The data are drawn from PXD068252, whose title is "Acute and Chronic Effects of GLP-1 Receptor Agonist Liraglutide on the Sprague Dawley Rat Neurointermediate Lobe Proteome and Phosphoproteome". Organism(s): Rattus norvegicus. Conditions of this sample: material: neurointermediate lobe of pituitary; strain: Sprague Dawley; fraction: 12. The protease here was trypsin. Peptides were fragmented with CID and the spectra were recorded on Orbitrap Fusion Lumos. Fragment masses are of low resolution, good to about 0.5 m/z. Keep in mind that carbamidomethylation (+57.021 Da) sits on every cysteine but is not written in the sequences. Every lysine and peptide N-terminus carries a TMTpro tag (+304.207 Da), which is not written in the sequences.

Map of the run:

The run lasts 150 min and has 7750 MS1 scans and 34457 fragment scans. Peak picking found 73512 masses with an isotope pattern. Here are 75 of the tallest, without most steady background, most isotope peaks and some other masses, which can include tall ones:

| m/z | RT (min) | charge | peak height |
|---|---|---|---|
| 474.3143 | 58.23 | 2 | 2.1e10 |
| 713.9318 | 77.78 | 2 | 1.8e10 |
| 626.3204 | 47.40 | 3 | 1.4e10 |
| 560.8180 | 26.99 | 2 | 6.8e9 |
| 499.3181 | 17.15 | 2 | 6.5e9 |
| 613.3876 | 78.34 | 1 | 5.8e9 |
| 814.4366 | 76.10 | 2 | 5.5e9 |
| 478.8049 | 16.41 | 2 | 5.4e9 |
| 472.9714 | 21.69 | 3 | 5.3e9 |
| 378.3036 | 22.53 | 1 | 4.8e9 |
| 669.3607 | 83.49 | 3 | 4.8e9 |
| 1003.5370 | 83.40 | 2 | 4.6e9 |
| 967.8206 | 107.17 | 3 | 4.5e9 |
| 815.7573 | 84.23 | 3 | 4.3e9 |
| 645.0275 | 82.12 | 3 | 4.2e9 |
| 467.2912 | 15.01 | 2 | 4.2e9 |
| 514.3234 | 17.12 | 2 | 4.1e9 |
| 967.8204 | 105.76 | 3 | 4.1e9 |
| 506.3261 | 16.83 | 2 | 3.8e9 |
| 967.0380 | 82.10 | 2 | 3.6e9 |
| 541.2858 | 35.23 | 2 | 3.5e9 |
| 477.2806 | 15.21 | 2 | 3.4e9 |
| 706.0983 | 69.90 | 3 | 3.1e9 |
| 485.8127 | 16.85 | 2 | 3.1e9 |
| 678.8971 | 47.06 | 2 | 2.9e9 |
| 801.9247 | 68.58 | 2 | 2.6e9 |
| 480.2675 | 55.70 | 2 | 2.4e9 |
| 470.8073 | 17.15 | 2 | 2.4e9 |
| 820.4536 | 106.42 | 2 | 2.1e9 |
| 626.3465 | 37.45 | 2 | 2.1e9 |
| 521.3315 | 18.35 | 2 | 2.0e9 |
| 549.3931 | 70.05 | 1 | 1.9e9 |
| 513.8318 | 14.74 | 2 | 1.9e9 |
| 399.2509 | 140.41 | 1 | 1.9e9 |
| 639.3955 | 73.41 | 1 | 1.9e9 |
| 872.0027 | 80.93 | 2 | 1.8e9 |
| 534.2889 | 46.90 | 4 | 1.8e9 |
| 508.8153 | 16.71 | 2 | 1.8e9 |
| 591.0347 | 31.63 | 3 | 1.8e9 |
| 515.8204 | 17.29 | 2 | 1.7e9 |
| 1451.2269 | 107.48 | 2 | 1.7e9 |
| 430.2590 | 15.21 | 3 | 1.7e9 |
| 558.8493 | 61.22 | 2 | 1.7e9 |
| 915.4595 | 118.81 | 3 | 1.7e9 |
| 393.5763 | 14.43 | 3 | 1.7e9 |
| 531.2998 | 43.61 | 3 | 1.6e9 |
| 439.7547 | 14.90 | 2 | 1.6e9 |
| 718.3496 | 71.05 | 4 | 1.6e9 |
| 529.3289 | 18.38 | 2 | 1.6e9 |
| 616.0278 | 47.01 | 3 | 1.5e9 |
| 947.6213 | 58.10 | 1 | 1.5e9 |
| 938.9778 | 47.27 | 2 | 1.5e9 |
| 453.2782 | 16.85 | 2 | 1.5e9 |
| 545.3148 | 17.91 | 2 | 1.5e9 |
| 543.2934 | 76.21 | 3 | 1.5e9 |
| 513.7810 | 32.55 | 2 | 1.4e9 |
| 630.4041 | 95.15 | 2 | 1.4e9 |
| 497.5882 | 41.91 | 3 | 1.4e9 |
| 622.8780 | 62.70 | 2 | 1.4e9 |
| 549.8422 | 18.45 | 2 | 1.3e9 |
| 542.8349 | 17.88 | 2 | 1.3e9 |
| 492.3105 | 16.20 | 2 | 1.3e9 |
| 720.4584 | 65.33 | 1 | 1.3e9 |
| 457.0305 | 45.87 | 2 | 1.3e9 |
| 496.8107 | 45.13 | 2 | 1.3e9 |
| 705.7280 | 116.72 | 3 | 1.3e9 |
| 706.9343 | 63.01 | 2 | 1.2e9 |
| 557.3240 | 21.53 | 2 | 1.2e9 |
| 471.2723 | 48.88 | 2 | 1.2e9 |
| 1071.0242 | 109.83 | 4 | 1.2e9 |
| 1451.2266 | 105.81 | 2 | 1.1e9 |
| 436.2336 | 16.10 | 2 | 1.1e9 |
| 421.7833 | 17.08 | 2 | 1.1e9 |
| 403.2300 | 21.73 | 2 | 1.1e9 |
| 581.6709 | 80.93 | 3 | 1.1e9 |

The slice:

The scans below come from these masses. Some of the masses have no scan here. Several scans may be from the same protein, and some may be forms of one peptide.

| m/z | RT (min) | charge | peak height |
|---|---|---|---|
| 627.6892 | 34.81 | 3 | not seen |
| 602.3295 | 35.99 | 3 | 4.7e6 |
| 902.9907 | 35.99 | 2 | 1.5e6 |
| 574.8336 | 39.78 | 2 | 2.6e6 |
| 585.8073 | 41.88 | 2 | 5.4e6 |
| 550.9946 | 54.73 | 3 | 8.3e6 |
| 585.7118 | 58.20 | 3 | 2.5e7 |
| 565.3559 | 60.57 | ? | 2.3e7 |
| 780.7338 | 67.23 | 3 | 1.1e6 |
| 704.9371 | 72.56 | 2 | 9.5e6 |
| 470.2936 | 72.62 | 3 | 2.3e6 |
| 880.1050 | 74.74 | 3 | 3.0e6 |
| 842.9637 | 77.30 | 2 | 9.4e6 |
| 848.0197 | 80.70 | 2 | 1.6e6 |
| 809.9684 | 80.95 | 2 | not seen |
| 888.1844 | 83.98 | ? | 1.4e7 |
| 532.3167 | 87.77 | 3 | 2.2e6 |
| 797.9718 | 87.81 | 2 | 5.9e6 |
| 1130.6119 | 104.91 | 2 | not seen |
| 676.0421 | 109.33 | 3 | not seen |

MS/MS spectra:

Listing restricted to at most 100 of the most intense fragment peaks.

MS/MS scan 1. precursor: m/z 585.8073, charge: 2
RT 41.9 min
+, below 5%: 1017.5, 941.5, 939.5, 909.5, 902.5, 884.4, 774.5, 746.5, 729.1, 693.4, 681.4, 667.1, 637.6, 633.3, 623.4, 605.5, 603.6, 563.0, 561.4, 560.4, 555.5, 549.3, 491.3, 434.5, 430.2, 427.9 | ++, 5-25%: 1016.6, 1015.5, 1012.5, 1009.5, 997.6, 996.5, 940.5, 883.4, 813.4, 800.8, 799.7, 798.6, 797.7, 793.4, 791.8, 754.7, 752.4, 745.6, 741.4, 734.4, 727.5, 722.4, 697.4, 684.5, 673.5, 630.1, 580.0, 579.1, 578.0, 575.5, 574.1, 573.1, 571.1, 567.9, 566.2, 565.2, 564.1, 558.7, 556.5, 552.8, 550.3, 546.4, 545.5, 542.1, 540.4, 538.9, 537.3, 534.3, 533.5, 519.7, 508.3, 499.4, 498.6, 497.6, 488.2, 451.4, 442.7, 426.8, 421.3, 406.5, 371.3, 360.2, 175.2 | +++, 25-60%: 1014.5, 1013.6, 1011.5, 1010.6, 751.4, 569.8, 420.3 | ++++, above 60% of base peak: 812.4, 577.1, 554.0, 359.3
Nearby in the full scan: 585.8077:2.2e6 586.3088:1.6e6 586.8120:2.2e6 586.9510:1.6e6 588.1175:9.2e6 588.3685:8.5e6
Top candidate: DNYDALR (prob. 95%)
Protein: Inactive ubiquitin thioesterase OTULINL (Otulinl, Q3B7D8)
Labelled peaks: 175.2 -> y1, 359.3 -> y3, 360.2 -> y3+i, 420.3 -> b1, 421.3 -> b1+i, 534.3 -> b2, 577.1 -> prec-H2O(2+), 697.4 -> b3, 734.4 -> y6-NH3, 751.4 -> y6, 752.4 -> y6+i, 812.4 -> b4, 813.4 -> b4+i, 883.4 -> b5, 884.4 -> b5+i, 996.5 -> b6, 997.6 -> b6+i

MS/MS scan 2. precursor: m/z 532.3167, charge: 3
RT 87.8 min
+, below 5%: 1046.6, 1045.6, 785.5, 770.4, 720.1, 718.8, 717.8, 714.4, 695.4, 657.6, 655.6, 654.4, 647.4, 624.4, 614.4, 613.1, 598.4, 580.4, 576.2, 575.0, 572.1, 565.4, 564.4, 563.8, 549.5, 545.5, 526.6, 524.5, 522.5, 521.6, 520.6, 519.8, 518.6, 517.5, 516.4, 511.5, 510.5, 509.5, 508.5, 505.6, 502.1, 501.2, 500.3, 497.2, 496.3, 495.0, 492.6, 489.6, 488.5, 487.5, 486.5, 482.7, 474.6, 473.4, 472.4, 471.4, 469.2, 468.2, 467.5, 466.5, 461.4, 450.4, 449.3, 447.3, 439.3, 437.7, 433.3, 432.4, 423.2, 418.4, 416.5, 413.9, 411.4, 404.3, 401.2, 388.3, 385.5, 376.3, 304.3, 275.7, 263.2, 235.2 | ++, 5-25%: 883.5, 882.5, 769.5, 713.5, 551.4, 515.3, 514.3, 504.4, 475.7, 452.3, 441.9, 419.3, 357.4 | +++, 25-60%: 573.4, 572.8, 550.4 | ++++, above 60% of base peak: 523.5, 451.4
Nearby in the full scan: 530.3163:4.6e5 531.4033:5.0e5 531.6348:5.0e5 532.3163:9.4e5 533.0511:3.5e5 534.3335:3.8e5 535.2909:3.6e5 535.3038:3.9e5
Top candidate: SYVDLYVK (prob. 99%)
Protein: DNA topoisomerase 2 (Top2b, A0A8I5Y7L4)
Labelled peaks: 275.7 -> y2(2+), 357.4 -> y3(2+), 441.9 -> b5(2+), 451.4 -> y1, 452.3 -> y1+i, 514.3 -> b6-H2O(2+), 523.5 -> b6(2+), 550.4 -> y2, 551.4 -> y2+i, 572.8 -> b7(2+), 713.5 -> y3, 714.4 -> y3+i, 769.5 -> b4, 770.4 -> b4+i, 882.5 -> b5, 883.5 -> b5+i, 1045.6 -> b6, 1046.6 -> b6+i

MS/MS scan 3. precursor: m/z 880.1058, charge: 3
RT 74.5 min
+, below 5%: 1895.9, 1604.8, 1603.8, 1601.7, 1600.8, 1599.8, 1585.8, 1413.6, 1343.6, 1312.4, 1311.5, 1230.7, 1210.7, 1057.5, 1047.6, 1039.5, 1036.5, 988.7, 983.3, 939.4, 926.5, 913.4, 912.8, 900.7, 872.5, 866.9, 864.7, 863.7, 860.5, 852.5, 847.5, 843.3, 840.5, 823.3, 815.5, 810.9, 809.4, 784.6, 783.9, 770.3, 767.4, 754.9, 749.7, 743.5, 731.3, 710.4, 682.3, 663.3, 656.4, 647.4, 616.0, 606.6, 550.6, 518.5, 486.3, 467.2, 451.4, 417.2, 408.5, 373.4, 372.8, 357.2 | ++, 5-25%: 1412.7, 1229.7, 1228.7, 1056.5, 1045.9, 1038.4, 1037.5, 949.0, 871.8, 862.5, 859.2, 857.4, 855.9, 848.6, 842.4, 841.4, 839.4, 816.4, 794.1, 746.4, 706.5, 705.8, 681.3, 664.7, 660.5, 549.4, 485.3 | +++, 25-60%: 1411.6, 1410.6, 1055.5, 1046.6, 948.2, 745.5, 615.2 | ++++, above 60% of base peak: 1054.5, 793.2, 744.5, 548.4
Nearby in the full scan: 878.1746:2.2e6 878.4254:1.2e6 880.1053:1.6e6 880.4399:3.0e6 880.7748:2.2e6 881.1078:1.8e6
Top candidate: M(+15.99)EEESGAPCVPSGN(+0.98)GAPVPK (prob. 85%)
Protein: Heterogeneous nuclear ribonucleoprotein M (Hnrnpm, Q62826)
Labelled peaks: 372.8 -> y4(2+), 451.4 -> y1, 548.4 -> y2, 549.4 -> y2+i, 615.2 -> y10(2+), 647.4 -> y3, 664.7 -> y11(2+), 705.8 -> b10(2+), 710.4 -> b3, 744.5 -> y4, 745.5 -> y4+i, 793.2 -> y13(2+), 815.5 -> y5, 839.4 -> b4, 840.5 -> b4+i, 872.5 -> y6, 900.7 -> y16(2+), 926.5 -> b5, 948.2 -> b16(2+), 1036.5 -> b7-H2O, 1045.9 -> b18(2+), 1054.5 -> b7, 1055.5 -> b7+i, 1210.7 -> y10-H2O, 1228.7 -> y10, 1229.7 -> y10+i, 1311.5 -> b9, 1312.4 -> b9+i, 1410.6 -> b10

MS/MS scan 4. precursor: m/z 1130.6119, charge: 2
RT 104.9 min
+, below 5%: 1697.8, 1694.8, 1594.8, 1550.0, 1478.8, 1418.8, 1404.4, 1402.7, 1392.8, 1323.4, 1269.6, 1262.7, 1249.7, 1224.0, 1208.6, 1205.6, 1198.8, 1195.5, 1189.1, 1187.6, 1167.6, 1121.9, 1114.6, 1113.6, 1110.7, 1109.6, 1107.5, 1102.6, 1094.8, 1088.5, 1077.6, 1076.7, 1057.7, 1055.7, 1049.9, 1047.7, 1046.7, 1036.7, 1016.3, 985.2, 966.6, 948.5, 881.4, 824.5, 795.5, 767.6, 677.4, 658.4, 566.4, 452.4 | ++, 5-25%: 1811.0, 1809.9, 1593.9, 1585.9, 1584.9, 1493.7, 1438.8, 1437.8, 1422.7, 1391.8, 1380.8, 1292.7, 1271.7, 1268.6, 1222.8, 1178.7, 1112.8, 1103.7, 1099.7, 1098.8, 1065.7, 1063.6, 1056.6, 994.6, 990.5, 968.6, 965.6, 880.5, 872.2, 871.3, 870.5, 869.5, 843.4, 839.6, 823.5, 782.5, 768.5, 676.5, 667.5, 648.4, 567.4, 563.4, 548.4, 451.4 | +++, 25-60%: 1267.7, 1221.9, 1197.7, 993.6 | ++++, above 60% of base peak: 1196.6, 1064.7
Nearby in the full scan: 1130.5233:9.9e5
Top candidate: GNSIFGLAPMVSDTDK (prob. 99%)
Protein: Alkaline phosphatase, tissue-nonspecific isozyme (Alpl, P08289)
Labelled peaks: 451.4 -> y1, 452.4 -> y1+i, 548.4 -> y2-H2O, 563.4 -> b3, 566.4 -> y2, 648.4 -> a4, 658.4 -> b4-H2O, 667.5 -> y3, 676.5 -> b4, 677.4 -> b4+i, 782.5 -> y4, 795.5 -> a5, 823.5 -> b5, 824.5 -> b5+i, 869.5 -> y5, 870.5 -> y5+i, 880.5 -> b6, 881.4 -> b6+i, 965.6 -> a7, 968.6 -> y6, 993.6 -> b7, 994.6 -> b7+i, 1036.7 -> a8, 1046.7 -> b8-H2O, 1064.7 -> b8, 1065.7 -> b8+i, 1178.7 -> y8-H2O, 1196.6 -> y8, 1197.7 -> y8+i, 1249.7 -> y9-H2O, 1267.7 -> y9, 1268.6 -> y9+i, 1292.7 -> b10, 1380.8 -> y10, 1391.8 -> b11, 1392.8 -> b11+i, 1437.8 -> y11, 1438.8 -> y11+i, 1478.8 -> b12, 1584.9 -> y12, 1585.9 -> y12+i, 1593.9 -> b13, 1594.8 -> b13+i, 1809.9 -> b15, 1811.0 -> b15+i

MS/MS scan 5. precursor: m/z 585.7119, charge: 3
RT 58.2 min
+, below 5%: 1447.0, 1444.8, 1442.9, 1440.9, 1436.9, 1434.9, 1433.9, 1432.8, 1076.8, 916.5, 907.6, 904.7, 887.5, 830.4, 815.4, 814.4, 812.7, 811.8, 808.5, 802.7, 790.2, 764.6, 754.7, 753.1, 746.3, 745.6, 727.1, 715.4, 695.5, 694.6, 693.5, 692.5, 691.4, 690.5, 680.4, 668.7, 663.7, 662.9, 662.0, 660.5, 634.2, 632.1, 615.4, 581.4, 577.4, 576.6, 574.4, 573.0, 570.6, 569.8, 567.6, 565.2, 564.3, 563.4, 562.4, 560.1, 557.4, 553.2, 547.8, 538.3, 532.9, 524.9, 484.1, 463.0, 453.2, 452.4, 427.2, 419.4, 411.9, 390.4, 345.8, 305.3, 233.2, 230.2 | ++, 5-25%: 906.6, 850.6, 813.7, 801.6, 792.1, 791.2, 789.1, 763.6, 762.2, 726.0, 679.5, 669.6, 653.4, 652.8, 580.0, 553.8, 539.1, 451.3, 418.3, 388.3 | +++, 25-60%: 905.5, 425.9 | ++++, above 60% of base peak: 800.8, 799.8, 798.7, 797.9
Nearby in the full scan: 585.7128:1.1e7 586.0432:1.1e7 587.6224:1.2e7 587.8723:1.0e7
Top candidate: LKPEVEK (prob. 99%)
Protein: 1-phosphatidylinositol 4,5-bisphosphate phosphodiesterase beta-4 (Plcb4, Q9QW07)
Labelled peaks: 390.4 -> a1, 418.3 -> b1, 419.4 -> b1+i, 425.9 -> b2(2+), 451.3 -> y1, 452.4 -> y1+i, 539.1 -> b4(2+), 562.4 -> y2-H2O, 563.4 -> y2-H2O+i, 653.4 -> b6(2+), 669.6 -> y6(2+), 679.5 -> y3, 680.4 -> y3+i, 850.6 -> b2, 905.5 -> y5, 906.6 -> y5+i

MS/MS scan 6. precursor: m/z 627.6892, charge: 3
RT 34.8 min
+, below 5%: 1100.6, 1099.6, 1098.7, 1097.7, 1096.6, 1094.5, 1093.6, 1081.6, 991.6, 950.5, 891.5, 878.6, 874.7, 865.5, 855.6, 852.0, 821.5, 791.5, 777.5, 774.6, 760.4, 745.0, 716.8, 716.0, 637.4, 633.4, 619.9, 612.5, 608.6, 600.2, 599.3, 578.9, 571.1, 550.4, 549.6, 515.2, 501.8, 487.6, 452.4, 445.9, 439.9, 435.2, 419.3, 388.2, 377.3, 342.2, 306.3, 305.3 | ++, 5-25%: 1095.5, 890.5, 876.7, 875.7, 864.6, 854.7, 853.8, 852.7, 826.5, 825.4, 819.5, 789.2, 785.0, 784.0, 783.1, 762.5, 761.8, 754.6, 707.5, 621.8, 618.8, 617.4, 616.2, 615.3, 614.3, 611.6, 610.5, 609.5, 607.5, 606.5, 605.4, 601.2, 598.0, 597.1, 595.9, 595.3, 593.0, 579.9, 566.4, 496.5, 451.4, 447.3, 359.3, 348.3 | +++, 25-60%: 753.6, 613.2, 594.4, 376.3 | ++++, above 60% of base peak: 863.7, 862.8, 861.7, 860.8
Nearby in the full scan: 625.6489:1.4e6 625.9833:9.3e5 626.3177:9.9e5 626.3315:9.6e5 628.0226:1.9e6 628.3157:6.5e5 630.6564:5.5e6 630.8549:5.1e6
Top candidate: APCQETVKPSR (prob. 99%)
Protein: 5'-(N(7)-methylguanosine 5'-triphospho)-[mRNA] hydrolase (Dcp1b, D3ZZJ7)
Labelled peaks: 348.3 -> a1, 359.3 -> y3, 376.3 -> b1, 377.3 -> b1+i, 496.5 -> y6(2+) or b6(2+), 605.4 -> a3, 621.8 -> prec-H2O(3+), 633.4 -> b3, 753.6 -> y10(2+), 761.8 -> b8(2+), 791.5 -> y4, 890.5 -> b5 or y5

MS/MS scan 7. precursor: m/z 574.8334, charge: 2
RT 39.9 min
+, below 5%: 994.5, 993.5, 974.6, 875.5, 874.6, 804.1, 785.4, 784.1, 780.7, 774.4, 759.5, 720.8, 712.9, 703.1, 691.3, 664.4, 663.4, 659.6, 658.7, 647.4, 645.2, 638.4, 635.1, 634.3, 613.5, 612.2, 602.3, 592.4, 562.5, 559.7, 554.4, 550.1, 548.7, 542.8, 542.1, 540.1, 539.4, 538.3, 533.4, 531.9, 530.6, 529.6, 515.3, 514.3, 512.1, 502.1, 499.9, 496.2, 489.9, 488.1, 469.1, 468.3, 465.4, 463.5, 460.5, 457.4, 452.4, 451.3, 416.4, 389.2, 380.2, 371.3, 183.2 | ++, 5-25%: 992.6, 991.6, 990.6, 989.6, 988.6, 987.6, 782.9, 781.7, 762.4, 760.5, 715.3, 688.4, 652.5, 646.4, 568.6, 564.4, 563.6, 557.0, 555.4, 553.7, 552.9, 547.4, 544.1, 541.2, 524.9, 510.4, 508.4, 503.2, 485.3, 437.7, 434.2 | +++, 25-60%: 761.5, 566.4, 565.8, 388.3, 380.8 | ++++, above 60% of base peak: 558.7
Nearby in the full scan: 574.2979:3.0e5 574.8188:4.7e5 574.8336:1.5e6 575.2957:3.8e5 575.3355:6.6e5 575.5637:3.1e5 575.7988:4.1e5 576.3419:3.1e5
Top candidate: EIVDNVR (prob. 99%)
Protein: DNA topoisomerase 2 (Top2b, A0A8I5Y7L4) (or a close relative)
Labelled peaks: 388.3 -> y3, 389.2 -> y3+i, 434.2 -> b1, 485.3 -> y4-H2O, 503.2 -> y4, 547.4 -> b2, 565.8 -> prec-H2O(2+), 602.3 -> y5, 646.4 -> b3, 647.4 -> b3+i, 715.3 -> y6, 761.5 -> b4, 762.4 -> b4+i, 974.6 -> b6

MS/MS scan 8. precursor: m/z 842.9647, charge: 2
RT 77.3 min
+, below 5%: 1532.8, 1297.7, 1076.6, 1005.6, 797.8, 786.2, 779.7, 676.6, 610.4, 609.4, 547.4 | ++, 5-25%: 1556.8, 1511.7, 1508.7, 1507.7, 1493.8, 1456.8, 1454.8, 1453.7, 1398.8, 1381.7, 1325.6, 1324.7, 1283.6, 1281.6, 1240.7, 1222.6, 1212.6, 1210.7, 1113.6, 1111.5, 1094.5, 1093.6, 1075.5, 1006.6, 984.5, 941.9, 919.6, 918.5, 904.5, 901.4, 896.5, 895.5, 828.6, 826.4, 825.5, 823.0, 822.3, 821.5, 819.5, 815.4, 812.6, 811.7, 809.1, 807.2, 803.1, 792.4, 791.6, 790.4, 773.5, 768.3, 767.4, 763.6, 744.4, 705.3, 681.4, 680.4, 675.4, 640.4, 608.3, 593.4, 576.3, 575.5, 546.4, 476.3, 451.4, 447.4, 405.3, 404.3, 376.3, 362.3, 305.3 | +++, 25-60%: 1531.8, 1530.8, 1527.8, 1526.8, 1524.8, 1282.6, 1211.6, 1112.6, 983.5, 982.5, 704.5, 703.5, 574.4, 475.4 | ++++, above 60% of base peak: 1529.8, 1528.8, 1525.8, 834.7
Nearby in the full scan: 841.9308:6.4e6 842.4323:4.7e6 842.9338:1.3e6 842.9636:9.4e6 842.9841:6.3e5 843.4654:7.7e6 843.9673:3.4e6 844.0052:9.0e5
Top candidate: GLVESQSSFGTLR (prob. 99%)
Protein: Gasdermin E (Gsdme, F1MAG0)
Labelled peaks: 362.3 -> b1, 447.4 -> a2, 475.4 -> b2, 476.3 -> b2+i, 546.4 -> a3, 574.4 -> b3, 575.5 -> b3+i, 593.4 -> y5, 675.4 -> a4, 680.4 -> y6, 703.5 -> b4, 767.4 -> y7, 790.4 -> b5, 895.5 -> y8, 901.4 -> b6-NH3, 918.5 -> b6, 982.5 -> y9, 1005.6 -> b7, 1075.5 -> b8-NH3, 1076.6 -> b8-NH3+i, 1093.6 -> y10-H2O, 1111.5 -> y10, 1210.7 -> y11, 1222.6 -> b9-NH3, 1493.8 -> b12-NH3

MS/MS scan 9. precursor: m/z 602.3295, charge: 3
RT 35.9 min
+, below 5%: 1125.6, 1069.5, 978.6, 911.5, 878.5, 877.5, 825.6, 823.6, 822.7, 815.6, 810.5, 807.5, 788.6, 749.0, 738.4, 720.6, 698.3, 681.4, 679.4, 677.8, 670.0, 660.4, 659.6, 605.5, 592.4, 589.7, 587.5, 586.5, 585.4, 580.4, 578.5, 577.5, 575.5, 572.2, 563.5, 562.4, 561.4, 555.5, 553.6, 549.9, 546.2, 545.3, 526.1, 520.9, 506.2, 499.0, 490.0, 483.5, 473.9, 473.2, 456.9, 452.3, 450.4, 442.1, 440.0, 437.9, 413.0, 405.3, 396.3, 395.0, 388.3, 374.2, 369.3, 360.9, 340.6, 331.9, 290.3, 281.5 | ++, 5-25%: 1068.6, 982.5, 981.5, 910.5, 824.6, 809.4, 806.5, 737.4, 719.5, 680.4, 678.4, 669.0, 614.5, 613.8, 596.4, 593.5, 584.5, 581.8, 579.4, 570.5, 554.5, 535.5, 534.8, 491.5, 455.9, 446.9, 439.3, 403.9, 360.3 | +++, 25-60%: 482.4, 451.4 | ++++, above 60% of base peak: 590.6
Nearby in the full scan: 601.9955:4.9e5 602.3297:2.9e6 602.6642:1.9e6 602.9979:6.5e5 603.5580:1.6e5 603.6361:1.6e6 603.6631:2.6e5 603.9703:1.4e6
Top candidate: GSQTMTASGTQK (prob. 99%)
Protein: Protein piccolo (Pclo, Q9JKS6)
Labelled peaks: 446.9 -> b6-H2O(2+), 451.4 -> y1, 452.3 -> y1+i, 455.9 -> b6(2+), 482.4 -> b7-H2O(2+), 491.5 -> b7(2+), 534.8 -> b8(2+), 554.5 -> b9-H2O(2+), 562.4 -> y2-NH3, 563.5 -> b9(2+), 577.5 -> b3, 579.4 -> y2, 580.4 -> y2+i, 613.8 -> b10(2+), 660.4 -> b4-H2O, 669.0 -> b11-H2O(2+), 678.4 -> b4, 679.4 -> b4+i, 680.4 -> y3, 681.4 -> y3+i, 719.5 -> y4-H2O, 737.4 -> y4, 738.4 -> y4+i, 806.5 -> y5-H2O, 809.4 -> b5, 810.5 -> b5+i, 824.6 -> y5, 825.6 -> y5+i, 877.5 -> y6-H2O, 878.5 -> y6-H2O+i, 910.5 -> b6, 911.5 -> b6+i, 981.5 -> b7, 982.5 -> b7+i, 1068.6 -> b8, 1069.5 -> b8+i

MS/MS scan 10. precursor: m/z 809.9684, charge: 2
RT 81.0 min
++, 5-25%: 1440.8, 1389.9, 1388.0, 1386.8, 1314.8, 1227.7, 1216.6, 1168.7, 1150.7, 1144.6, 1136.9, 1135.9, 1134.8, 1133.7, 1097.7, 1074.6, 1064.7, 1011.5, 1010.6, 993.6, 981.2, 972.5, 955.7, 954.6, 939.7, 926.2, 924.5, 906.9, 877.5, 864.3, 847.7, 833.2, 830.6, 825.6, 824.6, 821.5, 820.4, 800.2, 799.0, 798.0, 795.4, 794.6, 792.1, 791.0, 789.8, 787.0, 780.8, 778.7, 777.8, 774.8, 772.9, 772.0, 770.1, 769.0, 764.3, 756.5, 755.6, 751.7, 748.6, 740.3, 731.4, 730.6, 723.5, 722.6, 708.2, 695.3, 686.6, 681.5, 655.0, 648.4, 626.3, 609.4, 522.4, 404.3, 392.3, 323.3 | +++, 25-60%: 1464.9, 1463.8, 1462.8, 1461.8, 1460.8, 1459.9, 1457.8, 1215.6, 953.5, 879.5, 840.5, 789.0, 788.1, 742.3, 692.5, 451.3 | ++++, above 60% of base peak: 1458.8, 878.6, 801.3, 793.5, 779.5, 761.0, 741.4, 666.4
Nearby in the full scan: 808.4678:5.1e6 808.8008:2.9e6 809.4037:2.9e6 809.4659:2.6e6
Top candidate: SYADVLGSAK (prob. 99%)
Protein: Phosphoribosylformylglycinamidine synthase (Pfas, D4AB17)
Labelled peaks: 392.3 -> b1, 451.3 -> y1, 522.4 -> y2, 609.4 -> y3, 626.3 -> b3, 648.4 -> y4-H2O, 666.4 -> y4, 723.5 -> b4-H2O, 741.4 -> b4, 742.3 -> b4+i, 779.5 -> y5, 801.3 -> prec-H2O(2+), 840.5 -> b5, 878.6 -> y6, 879.5 -> y6+i, 953.5 -> b6, 954.6 -> b6+i, 993.6 -> y7, 1010.6 -> b7, 1011.5 -> b7+i, 1064.7 -> y8, 1097.7 -> b8, 1168.7 -> b9, 1227.7 -> y9

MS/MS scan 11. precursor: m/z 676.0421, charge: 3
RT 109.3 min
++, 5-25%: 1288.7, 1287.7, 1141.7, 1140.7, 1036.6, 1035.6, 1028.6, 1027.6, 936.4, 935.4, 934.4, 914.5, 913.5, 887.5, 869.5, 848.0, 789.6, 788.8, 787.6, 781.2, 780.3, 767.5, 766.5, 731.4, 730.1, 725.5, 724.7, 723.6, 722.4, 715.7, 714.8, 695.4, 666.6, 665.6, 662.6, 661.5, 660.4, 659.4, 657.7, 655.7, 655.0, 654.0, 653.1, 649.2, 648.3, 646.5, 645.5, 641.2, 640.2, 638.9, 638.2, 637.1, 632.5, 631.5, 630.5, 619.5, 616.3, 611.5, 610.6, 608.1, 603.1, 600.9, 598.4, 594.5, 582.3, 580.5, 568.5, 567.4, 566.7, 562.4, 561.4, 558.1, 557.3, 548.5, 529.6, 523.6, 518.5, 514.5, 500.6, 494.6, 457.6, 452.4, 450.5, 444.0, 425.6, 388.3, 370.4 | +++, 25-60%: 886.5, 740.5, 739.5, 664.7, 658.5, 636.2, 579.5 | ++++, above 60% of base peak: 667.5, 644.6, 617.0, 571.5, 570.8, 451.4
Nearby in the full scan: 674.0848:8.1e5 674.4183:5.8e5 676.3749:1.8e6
Top candidate: NLYAFNLFCQK (prob. 99%)
Protein: VPS39 subunit of HOPS complex (Vps39, A0A0G2KA50)
Labelled peaks: 451.4 -> y1, 452.4 -> y1+i, 457.6 -> b5(2+), 500.6 -> y5(2+), 514.5 -> b6(2+), 557.3 -> y6(2+), 561.4 -> y2-H2O, 570.8 -> b7(2+), 579.5 -> y2, 580.5 -> y2+i, 644.6 -> b8(2+), 666.6 -> y8(2+), 667.5 -> a3, 695.4 -> b3, 722.4 -> y3-NH3, 724.7 -> b9(2+), 739.5 -> y3, 740.5 -> y3+i, 766.5 -> b4, 767.5 -> b4+i, 869.5 -> y4-NH3, 886.5 -> y4, 887.5 -> y4+i, 913.5 -> b5, 1027.6 -> b6, 1140.7 -> b7, 1287.7 -> b8

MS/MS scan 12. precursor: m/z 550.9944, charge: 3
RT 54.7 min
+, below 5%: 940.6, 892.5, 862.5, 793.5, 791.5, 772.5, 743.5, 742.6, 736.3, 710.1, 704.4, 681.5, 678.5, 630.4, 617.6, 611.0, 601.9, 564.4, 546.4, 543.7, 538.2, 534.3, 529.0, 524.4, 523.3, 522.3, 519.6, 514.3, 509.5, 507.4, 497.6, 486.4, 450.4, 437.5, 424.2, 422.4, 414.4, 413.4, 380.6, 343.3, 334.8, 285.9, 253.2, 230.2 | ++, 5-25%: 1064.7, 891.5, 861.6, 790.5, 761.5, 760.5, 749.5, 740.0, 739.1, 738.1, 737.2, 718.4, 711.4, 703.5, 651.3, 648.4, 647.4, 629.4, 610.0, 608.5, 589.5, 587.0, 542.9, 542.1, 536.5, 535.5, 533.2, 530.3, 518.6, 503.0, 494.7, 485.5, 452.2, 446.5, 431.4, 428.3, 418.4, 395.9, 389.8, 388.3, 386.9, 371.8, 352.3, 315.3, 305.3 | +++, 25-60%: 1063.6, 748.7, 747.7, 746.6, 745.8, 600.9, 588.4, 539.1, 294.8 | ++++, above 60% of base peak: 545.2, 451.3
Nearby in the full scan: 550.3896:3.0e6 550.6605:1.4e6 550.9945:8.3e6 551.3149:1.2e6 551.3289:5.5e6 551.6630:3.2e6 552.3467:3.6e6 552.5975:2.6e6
Top candidate: IQTLTSDHK (prob. 99%)
Protein: 1-phosphatidylinositol 4,5-bisphosphate phosphodiesterase beta-4 (Plcb4, Q9QW07)
Labelled peaks: 294.8 -> y2(2+), 395.9 -> y4(2+), 418.4 -> b1, 431.4 -> b5(2+), 446.5 -> y5(2+), 451.3 -> y1, 452.2 -> y1+i, 545.2 -> prec-H2O(3+), 588.4 -> y2, 589.5 -> y2+i, 600.9 -> b8(2+), 629.4 -> b3-H2O, 647.4 -> b3, 648.4 -> b3+i, 703.5 -> y3, 704.4 -> y3+i, 760.5 -> b4, 761.5 -> b4+i, 790.5 -> y4, 791.5 -> y4+i, 861.6 -> b5, 862.5 -> b5+i, 891.5 -> y5, 892.5 -> y5+i, 1063.6 -> b7, 1064.7 -> b7+i

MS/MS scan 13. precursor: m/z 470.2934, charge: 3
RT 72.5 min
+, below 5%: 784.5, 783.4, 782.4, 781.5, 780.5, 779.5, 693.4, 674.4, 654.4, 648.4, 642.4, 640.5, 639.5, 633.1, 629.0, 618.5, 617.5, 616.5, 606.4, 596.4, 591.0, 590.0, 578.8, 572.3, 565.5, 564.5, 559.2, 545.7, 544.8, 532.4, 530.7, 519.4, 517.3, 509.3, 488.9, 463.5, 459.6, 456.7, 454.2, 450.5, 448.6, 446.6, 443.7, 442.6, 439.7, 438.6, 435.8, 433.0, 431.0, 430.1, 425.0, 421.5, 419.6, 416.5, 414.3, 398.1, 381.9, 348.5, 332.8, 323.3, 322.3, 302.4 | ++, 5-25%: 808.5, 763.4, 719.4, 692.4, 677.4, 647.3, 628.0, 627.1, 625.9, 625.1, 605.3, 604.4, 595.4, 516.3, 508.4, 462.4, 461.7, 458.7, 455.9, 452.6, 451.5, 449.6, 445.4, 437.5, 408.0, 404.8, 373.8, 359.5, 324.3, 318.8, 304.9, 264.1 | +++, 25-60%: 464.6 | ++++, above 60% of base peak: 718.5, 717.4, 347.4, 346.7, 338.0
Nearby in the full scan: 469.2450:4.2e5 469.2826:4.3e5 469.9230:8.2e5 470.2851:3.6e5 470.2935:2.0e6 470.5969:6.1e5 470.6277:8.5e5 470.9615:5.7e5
Top candidate: ELGLPSGK (prob. 90%)
Protein: 1-phosphatidylinositol 4,5-bisphosphate phosphodiesterase beta-4 (Plcb4, Q9QW07)
Labelled peaks: 346.7 -> y4(2+), 451.5 -> y1 or b6(2+), 464.6 -> prec-H2O(3+), 508.4 -> y2, 509.3 -> y2+i, 595.4 -> y3, 596.4 -> y3+i, 604.4 -> b3, 692.4 -> y4, 693.4 -> y4+i, 717.4 -> b4

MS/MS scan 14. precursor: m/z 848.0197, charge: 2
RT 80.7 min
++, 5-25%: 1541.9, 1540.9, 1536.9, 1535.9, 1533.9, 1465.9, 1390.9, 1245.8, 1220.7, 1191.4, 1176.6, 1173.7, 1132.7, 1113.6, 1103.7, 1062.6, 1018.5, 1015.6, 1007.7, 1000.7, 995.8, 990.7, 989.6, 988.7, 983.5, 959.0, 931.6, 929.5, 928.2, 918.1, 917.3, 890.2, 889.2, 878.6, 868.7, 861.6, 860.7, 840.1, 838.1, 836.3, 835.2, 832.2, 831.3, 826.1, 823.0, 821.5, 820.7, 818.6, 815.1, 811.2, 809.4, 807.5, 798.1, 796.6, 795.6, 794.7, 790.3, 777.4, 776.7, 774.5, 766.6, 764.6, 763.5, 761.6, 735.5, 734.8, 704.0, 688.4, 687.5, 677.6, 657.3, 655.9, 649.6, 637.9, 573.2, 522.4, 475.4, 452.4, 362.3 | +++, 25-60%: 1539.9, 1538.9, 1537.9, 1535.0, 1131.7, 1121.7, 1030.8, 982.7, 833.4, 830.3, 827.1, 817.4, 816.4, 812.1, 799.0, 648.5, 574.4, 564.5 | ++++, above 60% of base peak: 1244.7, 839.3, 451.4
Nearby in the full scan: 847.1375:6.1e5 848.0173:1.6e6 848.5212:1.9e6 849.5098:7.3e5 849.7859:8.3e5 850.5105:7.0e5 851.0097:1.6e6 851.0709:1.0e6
Top candidate: GIVNENSLIK (prob. 99%)
Protein: V-type proton ATPase catalytic subunit A (Atp6v1a, A0A1W2Q641)
Labelled peaks: 362.3 -> b1, 451.4 -> y1, 452.4 -> y1+i, 475.4 -> b2, 564.5 -> y2, 574.4 -> b3, 677.6 -> y3, 688.4 -> b4, 764.6 -> y4, 839.3 -> prec-H2O(2+), 878.6 -> y5, 931.6 -> b6, 989.6 -> y6-H2O, 1000.7 -> b7-H2O, 1007.7 -> y6, 1018.5 -> b7, 1113.6 -> b8-H2O, 1121.7 -> y7, 1131.7 -> b8, 1132.7 -> b8+i, 1220.7 -> y8, 1244.7 -> b9, 1245.8 -> b9+i

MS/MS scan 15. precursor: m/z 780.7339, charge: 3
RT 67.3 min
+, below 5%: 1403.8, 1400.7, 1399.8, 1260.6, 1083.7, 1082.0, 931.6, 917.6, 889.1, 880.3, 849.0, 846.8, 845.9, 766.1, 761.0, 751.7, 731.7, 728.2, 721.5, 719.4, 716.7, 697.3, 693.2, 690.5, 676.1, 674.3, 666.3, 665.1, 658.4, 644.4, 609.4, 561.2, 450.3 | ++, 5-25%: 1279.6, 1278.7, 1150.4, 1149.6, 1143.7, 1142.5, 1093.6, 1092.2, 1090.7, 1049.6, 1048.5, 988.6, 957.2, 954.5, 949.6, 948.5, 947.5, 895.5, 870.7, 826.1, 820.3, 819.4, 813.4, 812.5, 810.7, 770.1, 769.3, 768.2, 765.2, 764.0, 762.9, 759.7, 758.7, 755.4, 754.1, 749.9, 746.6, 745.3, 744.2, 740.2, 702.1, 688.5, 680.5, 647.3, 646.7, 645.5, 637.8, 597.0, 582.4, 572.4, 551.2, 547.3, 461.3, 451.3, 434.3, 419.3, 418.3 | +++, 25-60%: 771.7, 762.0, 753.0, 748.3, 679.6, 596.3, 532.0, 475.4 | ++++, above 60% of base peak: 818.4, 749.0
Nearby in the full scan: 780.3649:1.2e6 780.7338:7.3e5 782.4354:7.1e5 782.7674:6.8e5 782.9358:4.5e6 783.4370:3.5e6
Top candidate: ELPPAHLETTEPAVTCDR (prob. 99%)
Protein: Microfibrillar-associated protein 3-like (Mfap3l, Q6AYP2)
Labelled peaks: 434.3 -> b1, 450.3 -> y3, 475.4 -> b6(2+), 532.0 -> b7(2+), 547.3 -> b2, 551.2 -> y4, 596.3 -> b8(2+), 644.4 -> b3, 647.3 -> b9(2+), 688.5 -> b10-H2O(2+), 753.0 -> b11-H2O(2+), 762.0 -> b11(2+), 765.2 -> y13(2+), 812.5 -> b5, 813.4 -> b5+i, 818.4 -> y7, 819.4 -> y7+i, 849.0 -> y15(2+), 895.5 -> b14(2+), 931.6 -> b6-H2O, 947.5 -> y8, 948.5 -> y8+i, 949.6 -> b6, 1048.5 -> y9, 1049.6 -> y9+i, 1083.7 -> b17(2+), 1149.6 -> y10, 1150.4 -> y10+i

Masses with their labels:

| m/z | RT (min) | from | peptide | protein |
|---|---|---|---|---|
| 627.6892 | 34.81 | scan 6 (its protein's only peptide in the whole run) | APCQETVKPSR | Dcp1b (rests on one peptide) |
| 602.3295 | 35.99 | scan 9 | GSQTMTASGTQK | Pclo |
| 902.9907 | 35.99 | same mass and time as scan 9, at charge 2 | GSQTMTASGTQK | Pclo |
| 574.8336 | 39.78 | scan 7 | EIVDNVR | Top2b (or a close relative) |
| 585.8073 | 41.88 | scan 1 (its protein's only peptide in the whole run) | DNYDALR | Otulinl (rests on one peptide) |
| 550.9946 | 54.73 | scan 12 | IQTLTSDHK | Plcb4 |
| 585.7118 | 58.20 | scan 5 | LKPEVEK | Plcb4 |
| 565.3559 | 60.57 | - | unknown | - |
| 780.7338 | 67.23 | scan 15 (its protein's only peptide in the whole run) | ELPPAHLETTEPAVTCDR | Mfap3l (rests on one peptide) |
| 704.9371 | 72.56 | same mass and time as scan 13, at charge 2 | ELGLPSGK | Plcb4 |
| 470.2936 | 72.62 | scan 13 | ELGLPSGK | Plcb4 |
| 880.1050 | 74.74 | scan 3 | M(+15.99)EEESGAPCVPSGN(+0.98)GAPVPK | Hnrnpm |
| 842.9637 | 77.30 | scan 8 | GLVESQSSFGTLR | Gsdme |
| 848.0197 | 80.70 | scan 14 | GIVNENSLIK | Atp6v1a |
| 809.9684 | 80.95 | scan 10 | SYADVLGSAK | Pfas |
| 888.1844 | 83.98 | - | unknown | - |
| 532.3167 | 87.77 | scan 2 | SYVDLYVK | Top2b |
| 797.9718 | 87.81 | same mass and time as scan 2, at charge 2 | SYVDLYVK | Top2b |
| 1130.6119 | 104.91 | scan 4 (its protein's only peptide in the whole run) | GNSIFGLAPMVSDTDK | Alpl (rests on one peptide) |
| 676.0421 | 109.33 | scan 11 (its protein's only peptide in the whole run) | NLYAFNLFCQK | Vps39 (rests on one peptide) |

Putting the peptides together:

- Scans 2 and 7: 2 peptides of DNA topoisomerase 2 (Top2b, A0A8I5Y7L4). These scans cover residues 278-285 and 880-886 of its 1614 residues. 1 of the peptides could also come from a close relative.
- Scans 5, 12 and 13: 3 peptides of 1-phosphatidylinositol 4,5-bisphosphate phosphodiesterase beta-4 (Plcb4, Q9QW07). These scans cover residues 188-195, 465-471 and 1002-1010 of its 1175 residues.